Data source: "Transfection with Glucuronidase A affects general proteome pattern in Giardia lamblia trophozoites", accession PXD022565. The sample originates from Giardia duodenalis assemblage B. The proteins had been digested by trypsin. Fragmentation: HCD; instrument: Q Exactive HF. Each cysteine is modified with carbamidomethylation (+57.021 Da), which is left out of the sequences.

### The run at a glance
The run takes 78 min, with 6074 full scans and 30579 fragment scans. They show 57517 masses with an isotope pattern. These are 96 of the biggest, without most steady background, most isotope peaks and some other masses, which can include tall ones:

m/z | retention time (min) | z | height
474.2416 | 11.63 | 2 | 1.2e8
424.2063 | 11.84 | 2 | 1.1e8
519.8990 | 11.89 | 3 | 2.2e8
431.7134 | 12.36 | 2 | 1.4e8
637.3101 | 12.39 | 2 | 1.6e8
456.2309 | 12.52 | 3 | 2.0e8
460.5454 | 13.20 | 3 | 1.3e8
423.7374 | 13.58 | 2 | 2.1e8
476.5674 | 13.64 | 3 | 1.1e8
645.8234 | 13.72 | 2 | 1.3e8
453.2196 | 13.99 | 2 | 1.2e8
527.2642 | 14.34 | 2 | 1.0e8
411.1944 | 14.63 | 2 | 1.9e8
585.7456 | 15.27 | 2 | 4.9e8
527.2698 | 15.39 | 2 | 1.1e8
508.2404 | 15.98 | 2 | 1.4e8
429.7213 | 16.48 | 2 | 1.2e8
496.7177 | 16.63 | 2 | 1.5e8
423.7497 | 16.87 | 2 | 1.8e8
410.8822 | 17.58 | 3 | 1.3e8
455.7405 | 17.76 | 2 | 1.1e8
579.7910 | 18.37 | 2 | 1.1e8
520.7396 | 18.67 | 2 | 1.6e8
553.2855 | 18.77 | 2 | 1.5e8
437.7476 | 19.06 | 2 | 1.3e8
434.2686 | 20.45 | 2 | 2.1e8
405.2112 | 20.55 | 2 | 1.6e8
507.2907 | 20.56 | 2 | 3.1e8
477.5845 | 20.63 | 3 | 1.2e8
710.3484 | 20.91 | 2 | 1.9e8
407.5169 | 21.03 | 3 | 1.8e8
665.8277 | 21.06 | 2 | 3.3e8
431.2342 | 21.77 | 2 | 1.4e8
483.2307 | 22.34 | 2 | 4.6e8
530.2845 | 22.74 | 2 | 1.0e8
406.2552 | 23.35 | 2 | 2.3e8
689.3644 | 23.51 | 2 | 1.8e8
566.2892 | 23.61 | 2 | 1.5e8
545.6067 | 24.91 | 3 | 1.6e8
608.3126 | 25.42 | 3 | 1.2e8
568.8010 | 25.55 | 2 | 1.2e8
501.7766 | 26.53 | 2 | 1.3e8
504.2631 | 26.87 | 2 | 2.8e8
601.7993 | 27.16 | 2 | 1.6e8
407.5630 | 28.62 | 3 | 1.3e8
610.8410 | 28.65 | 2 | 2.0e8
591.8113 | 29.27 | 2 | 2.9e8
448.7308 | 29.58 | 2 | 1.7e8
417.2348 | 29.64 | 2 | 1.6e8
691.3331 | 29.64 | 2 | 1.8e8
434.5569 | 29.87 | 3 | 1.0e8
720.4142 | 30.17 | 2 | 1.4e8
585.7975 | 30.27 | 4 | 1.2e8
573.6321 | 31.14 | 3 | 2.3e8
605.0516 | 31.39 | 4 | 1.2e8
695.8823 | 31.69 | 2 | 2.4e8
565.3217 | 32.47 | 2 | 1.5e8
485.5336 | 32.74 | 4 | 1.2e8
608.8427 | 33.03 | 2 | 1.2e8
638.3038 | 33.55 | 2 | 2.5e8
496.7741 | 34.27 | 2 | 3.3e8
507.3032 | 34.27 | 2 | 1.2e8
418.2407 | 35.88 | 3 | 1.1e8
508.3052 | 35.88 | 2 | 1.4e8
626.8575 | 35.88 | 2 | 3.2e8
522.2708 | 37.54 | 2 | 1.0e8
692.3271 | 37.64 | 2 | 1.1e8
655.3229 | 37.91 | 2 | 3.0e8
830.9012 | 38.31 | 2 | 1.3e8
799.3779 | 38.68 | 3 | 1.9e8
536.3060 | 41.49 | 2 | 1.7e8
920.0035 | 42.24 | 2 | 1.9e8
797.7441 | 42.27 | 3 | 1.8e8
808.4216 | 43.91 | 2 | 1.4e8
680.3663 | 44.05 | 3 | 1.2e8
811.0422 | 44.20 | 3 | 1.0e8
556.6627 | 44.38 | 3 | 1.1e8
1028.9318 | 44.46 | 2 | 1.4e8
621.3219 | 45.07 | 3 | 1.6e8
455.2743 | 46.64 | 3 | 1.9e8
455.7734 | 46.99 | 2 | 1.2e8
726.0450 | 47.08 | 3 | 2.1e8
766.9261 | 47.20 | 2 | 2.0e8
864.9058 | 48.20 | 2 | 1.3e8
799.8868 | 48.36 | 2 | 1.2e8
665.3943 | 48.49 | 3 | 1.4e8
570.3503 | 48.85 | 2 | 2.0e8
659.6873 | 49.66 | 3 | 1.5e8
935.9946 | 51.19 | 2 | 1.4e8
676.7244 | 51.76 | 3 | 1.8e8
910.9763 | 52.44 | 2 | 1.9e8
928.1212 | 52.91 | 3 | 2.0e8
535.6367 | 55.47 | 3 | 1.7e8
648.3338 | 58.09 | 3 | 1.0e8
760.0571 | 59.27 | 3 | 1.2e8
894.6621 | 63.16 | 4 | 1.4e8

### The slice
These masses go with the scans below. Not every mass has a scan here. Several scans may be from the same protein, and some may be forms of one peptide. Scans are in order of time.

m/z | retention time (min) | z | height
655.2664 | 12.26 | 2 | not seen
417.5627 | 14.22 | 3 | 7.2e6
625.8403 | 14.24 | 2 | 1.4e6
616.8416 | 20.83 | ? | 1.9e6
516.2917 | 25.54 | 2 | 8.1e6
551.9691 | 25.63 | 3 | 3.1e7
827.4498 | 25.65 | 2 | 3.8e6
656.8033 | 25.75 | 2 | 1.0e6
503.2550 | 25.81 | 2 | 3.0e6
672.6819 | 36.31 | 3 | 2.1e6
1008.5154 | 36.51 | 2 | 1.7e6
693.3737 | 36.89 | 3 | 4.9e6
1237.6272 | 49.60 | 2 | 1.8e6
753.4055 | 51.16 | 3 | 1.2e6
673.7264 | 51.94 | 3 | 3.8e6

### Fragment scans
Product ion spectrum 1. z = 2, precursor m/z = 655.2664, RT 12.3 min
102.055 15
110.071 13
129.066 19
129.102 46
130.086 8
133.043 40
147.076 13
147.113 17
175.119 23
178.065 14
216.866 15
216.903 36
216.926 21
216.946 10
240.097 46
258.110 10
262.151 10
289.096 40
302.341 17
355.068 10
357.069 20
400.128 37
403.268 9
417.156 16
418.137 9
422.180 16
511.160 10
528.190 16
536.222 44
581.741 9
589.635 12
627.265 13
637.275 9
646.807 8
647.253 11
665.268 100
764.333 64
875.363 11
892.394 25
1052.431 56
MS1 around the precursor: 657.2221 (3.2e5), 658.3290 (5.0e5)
First choice: EQCQVENCSR (confidence 0.99)
Fragment matches: 175.12 (y1), 262.15 (y2), 422.18 (y3), 536.22 (y4), 665.27 (y5), 764.33 (y6), 892.39 (y7), 1052.43 (y8), 258.11 (b2), 418.14 (b3), 647.25 (y5-H2O), 875.36 (y7-NH3), 581.74 (y9-H2O(2+)), 240.10 (b2-H2O), 400.13 (b3-H2O), 528.19 (b4-H2O), 627.27 (b5-H2O), 102.06 (a1), 289.10 (QC internal), 417.16 (QCQ internal), 133.04 (imm. C(cam))

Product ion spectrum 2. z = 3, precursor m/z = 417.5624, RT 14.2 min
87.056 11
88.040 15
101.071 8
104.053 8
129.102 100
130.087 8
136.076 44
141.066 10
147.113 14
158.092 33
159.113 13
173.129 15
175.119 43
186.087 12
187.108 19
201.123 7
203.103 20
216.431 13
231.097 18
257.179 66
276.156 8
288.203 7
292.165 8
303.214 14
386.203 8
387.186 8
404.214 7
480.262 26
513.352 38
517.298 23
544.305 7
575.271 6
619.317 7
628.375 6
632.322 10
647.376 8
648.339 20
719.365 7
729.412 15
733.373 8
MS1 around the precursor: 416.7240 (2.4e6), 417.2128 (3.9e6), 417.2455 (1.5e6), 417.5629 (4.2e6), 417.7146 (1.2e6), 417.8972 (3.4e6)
First choice: YKTETDPIKR (confidence 0.99)
Fragment matches: 175.12 (y1), 303.21 (y2), 513.35 (y4), 257.18 (y4(2+)), 628.38 (y5), 480.26 (y8(2+)), 544.31 (y9(2+)), 292.17 (b2), 158.09 (y1-NH3), 203.10 (TE-CO internal), 231.10 (TE internal), 88.04 (imm. D), 136.08 (imm. Y)

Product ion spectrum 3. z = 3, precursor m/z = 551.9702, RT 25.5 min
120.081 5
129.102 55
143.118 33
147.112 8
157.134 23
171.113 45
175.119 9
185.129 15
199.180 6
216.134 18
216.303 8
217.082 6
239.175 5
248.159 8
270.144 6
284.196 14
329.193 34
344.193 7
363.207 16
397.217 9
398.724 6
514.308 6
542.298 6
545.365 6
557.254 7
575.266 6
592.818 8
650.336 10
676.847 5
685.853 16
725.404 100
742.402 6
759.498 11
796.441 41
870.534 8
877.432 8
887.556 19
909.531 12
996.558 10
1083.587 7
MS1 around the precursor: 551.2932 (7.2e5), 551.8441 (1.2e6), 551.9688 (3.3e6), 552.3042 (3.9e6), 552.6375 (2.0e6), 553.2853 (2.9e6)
First choice: VAIADTSSLAPNGKPGR (confidence 0.99)
Fragment matches: 175.12 (y1), 329.19 (y3), 514.31 (y5), 725.40 (y7), 363.21 (y7(2+)), 796.44 (y8), 398.72 (y8(2+)), 909.53 (y9), 996.56 (y10), 1083.59 (y11), 542.30 (y11(2+)), 592.82 (y12(2+)), 650.34 (y13(2+)), 685.85 (y14(2+)), 742.40 (y15(2+)), 171.11 (b2), 284.20 (b3), 676.85 (y14-H2O(2+)), 143.12 (a2), 157.13 (AI-CO internal), 185.13 (AI internal), 217.08 (DT internal), 397.22 (PNGK internal)

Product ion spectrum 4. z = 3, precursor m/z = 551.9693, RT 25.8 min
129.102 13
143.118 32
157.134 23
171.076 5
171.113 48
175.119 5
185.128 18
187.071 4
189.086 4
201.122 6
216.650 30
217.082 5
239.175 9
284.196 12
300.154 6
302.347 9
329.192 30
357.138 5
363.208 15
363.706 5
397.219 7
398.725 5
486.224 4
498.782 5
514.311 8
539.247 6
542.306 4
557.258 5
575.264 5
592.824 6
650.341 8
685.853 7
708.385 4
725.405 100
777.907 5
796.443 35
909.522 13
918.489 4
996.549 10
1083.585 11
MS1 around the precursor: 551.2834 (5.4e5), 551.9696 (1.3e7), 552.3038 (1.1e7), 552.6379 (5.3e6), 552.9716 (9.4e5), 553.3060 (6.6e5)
Same precursor as scan 3 and at about the same time. Recurring here: that scan's y8(2+), y9, y10, y11, y11(2+), y12(2+), y13(2+) and y14(2+).
First choice: VAIADTSSLAPNGKPGR (confidence 0.99)
Fragment matches: 175.12 (y1), 329.19 (y3), 514.31 (y5), 725.41 (y7), 363.21 (y7(2+)), 796.44 (y8), 398.73 (y8(2+)), 909.52 (y9), 996.55 (y10), 498.78 (y10(2+)), 1083.59 (y11), 542.31 (y11(2+)), 592.82 (y12(2+)), 650.34 (y13(2+)), 685.85 (y14(2+)), 777.91 (y16(2+)), 171.11 (b2), 284.20 (b3), 708.39 (y7-NH3), 143.12 (a2), 157.13 (AI-CO internal), 171.08 (TS-H2O internal), 185.13 (AI internal), 187.07 (AD internal), 189.09 (TS internal), 201.12 (SL internal), 217.08 (DT internal), 300.15 (IAD internal), 397.22 (PNGK internal)

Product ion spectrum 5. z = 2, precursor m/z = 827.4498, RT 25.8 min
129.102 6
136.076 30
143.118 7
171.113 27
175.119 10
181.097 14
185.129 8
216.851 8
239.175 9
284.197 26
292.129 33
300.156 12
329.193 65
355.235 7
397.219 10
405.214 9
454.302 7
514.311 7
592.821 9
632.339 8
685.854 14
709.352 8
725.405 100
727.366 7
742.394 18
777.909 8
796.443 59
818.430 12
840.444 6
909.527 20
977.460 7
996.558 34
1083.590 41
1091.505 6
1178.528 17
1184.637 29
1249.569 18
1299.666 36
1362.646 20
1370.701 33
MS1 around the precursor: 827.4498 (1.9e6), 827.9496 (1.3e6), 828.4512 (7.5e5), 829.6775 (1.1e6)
Same neutral mass as scan 4, at another charge and at about the same time. Recurring here: scan 4's y7, y8, y9, y10, y11, y12(2+), y14(2+) and y16(2+).
First choice: VAIADTSSLAPNGKPGR (confidence 0.99)
Fragment matches: 175.12 (y1), 329.19 (y3), 514.31 (y5), 725.41 (y7), 796.44 (y8), 909.53 (y9), 996.56 (y10), 1083.59 (y11), 1184.64 (y12), 592.82 (y12(2+)), 1299.67 (y13), 1370.70 (y14), 685.85 (y14(2+)), 742.39 (y15(2+)), 777.91 (y16(2+)), 171.11 (b2), 284.20 (b3), 355.24 (b4), 727.37 (b8-H2O), 840.44 (b9-H2O), 143.12 (a2), 185.13 (AI internal), 300.16 (IAD internal), 397.22 (PNGK internal)

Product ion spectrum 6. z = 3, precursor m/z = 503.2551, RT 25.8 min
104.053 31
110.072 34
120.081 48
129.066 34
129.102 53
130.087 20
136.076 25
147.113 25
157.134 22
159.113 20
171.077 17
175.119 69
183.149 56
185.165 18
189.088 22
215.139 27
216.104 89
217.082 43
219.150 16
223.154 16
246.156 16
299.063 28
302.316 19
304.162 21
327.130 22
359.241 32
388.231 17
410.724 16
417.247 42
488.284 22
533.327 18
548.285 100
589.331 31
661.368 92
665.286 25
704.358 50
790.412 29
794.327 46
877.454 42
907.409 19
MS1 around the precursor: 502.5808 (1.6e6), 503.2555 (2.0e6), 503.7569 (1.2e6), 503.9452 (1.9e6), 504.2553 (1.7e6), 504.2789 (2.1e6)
First choice: KKSEQLEMETER (confidence 0.65) / KKSEQIEMETER (confidence 0.10)
Protein: Nucleotide-binding head-stalk protein/ putative/ Chromosome segregation protein SMC (QR46_1888, A0A132NVN2), if the peptide is right
Fragment matches for the leading candidate: 175.12 (y1), 304.16 (y2), 665.29 (y5), 794.33 (y6), 907.41 (y7), 129.10 (b2(2+)), 104.05 (imm. M)

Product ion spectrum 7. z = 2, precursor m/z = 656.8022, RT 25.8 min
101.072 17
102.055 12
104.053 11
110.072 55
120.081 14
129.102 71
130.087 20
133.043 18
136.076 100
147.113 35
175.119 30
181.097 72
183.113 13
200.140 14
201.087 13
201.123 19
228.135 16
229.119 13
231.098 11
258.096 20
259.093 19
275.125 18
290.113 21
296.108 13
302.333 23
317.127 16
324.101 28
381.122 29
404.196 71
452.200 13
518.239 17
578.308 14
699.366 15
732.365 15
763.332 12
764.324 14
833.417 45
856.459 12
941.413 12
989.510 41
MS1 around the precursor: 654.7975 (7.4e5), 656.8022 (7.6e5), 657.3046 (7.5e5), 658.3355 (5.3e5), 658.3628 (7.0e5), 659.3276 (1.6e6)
First choice: YCGVTTLNPCK (confidence 0.99)
Fragment matches: 147.11 (y1), 404.20 (y3), 518.24 (y4), 732.37 (y6), 833.42 (y7), 989.51 (y9), 324.10 (b2), 381.12 (b3), 129.10 (y1-H2O), 130.09 (y1-NH3), 290.11 (y2-NH3), 296.11 (a2), 183.11 (VT-H2O internal), 200.14 (LN-CO internal), 201.12 (VT internal), 228.14 (LN internal), 317.13 (CGV internal), 133.04 (imm. C(cam)), 136.08 (imm. Y)

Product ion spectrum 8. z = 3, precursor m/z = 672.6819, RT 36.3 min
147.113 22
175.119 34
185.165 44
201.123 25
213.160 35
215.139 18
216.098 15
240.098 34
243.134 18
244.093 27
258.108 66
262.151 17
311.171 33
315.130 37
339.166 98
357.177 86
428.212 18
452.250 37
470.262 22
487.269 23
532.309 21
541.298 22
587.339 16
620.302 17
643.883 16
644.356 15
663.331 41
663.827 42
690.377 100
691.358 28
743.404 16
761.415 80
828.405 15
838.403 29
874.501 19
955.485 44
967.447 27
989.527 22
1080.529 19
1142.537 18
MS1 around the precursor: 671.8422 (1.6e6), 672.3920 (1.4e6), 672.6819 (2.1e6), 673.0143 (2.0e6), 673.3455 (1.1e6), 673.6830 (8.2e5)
First choice: IVNEAATEAQDLAGTGLQSK (confidence 0.90)
Fragment matches: 147.11 (y1), 532.31 (y5), 690.38 (y7), 761.42 (y8), 874.50 (y9), 989.53 (y10), 213.16 (b2), 828.41 (b8), 1142.54 (b11), 743.40 (y8-H2O), 185.17 (a2), 216.10 (GTG internal), 315.13 (NEA internal), 357.18 (QDL internal), 428.21 (AQDL internal)

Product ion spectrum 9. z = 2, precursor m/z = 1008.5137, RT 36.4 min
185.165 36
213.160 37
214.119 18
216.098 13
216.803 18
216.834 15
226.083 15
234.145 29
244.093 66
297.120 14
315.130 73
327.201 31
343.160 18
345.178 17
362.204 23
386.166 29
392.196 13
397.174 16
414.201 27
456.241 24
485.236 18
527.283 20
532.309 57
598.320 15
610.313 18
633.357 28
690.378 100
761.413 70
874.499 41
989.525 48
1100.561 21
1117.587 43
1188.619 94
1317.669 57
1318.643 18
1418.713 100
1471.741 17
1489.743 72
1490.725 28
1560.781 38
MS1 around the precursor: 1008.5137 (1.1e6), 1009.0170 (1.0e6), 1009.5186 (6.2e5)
The same neutral mass as scan 8, in a different charge state and at about the same time. The peaks in common include that scan's b2, y5, y7, y8, y9 and y10.
First choice: IVNEAATEAQDLAGTGLQSK (confidence 0.99)
Fragment matches: 234.15 (y2), 362.20 (y3), 532.31 (y5), 633.36 (y6), 690.38 (y7), 761.41 (y8), 874.50 (y9), 989.53 (y10), 1117.59 (y11), 1188.62 (y12), 1317.67 (y13), 1418.71 (y14), 1489.74 (y15), 1560.78 (y16), 213.16 (b2), 327.20 (b3), 456.24 (b4), 527.28 (b5), 598.32 (b6), 345.18 (y3-NH3), 1100.56 (y11-NH3), 1471.74 (y15-H2O), 185.17 (a2), 214.12 (VN internal), 216.10 (QS internal), 226.08 (NE-H2O internal), 244.09 (NE internal), 297.12 (NEA-H2O internal), 315.13 (NEA internal), 343.16 (VNE internal), 386.17 (NEAA internal), 414.20 (VNEA internal)

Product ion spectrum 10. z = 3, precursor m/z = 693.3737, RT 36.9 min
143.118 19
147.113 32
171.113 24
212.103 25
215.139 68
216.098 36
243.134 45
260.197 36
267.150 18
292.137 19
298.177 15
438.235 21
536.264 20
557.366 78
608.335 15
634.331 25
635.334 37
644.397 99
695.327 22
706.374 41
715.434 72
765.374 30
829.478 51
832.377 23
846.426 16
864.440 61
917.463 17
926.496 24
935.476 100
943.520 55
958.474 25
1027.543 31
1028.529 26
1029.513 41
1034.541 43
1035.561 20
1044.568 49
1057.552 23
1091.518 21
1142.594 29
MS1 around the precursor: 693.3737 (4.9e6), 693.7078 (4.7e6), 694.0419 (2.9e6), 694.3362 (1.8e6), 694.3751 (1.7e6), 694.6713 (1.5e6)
First choice: ASAPGHLMVAVTNNASPTVLK (confidence 0.99)
Fragment matches: 147.11 (y1), 260.20 (y2), 557.37 (y5), 644.40 (y6), 715.43 (y7), 829.48 (y8), 943.52 (y9), 1044.57 (y10), 634.33 (b7), 765.37 (b8), 864.44 (b9), 935.48 (b10), 1034.54 (b11), 926.50 (y9-NH3), 1027.54 (y10-NH3), 212.10 (b3-H2O), 846.43 (b9-H2O), 917.46 (b10-H2O), 143.12 (VA-CO internal), 171.11 (VA internal), 216.10 (TN internal), 292.14 (PGH internal), 298.18 (PTV internal), 536.26 (PGHLM internal), 635.33 (PGHLMV internal)

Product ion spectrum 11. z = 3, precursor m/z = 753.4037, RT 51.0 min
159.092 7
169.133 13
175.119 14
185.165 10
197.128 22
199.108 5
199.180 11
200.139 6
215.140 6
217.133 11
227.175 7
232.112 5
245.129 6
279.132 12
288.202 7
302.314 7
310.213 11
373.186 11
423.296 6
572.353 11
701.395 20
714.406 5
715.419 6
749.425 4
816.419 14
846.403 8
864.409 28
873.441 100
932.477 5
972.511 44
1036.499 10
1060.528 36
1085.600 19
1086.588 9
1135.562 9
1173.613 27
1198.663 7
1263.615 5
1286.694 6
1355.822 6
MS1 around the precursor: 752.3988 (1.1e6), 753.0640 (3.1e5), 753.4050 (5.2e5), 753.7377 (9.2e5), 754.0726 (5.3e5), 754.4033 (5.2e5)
First choice: AKGDDYTIPVILVGDENGILR (confidence 0.99)
Fragment matches: 175.12 (y1), 288.20 (y2), 572.35 (y5), 701.40 (y6), 816.42 (y7), 873.44 (y8), 972.51 (y9), 1085.60 (y10), 200.14 (b2), 864.41 (b8), 1060.53 (b10), 1173.61 (b11), 1286.69 (b12), 846.40 (b8-H2O), 169.13 (PV-CO internal), 197.13 (PV internal), 199.18 (IL-CO internal), 215.14 (TI internal), 227.18 (IL internal), 310.21 (IPV internal), 423.30 (IPVI internal)

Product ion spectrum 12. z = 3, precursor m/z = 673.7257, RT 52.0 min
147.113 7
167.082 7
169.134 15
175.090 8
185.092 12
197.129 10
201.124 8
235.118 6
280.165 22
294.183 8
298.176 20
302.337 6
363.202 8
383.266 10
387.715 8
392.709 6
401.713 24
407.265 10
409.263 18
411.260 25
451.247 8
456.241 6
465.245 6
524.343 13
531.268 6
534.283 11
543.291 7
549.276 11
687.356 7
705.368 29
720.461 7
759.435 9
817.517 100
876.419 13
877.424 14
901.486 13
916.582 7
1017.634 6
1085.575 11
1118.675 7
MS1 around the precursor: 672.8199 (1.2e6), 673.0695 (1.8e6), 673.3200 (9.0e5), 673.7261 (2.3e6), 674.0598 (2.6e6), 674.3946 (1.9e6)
First choice: GVPHNSLPVTTVPSLIIFK (confidence 0.99)
Fragment matches: 147.11 (y1), 294.18 (y2), 407.27 (y3), 720.46 (y6), 817.52 (y7), 409.26 (y7(2+)), 916.58 (y8), 1017.63 (y9), 1118.68 (y10), 705.37 (b7), 401.71 (b8(2+)), 901.49 (b9), 451.25 (b9(2+)), 687.36 (b7-H2O), 392.71 (b8-H2O(2+)), 1085.58 (b11-H2O), 543.29 (b11-H2O(2+)), 167.08 (PS-H2O internal), 169.13 (VP-CO internal), 185.09 (PS internal), 197.13 (VP internal), 201.12 (SL internal), 235.12 (PH internal), 280.17 (SLP-H2O internal), 298.18 (SLP internal), 411.26 (LPVT internal), 524.34 (PSLII internal), 549.28 (PHNSL internal)

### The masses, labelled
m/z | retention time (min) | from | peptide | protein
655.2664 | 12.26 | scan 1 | EQCQVENCSR | -
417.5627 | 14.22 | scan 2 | YKTETDPIKR | -
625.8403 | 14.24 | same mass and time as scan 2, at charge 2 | YKTETDPIKR | -
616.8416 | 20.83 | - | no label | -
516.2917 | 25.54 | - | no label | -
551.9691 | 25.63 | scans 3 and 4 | VAIADTSSLAPNGKPGR | -
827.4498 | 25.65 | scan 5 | VAIADTSSLAPNGKPGR | -
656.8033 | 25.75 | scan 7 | YCGVTTLNPCK | -
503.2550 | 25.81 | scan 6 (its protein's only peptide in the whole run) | KKSEQLEMETER (uncertain) | Nucleotide-binding head-stalk protein/ putative/ Chromosome segregation protein SMC (A0A132NVN2), if the peptide is right (rests on one peptide)
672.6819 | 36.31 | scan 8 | IVNEAATEAQDLAGTGLQSK | -
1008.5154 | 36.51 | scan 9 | IVNEAATEAQDLAGTGLQSK | -
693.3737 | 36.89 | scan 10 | ASAPGHLMVAVTNNASPTVLK | -
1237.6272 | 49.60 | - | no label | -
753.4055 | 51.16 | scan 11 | AKGDDYTIPVILVGDENGILR | -
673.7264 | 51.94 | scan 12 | GVPHNSLPVTTVPSLIIFK | -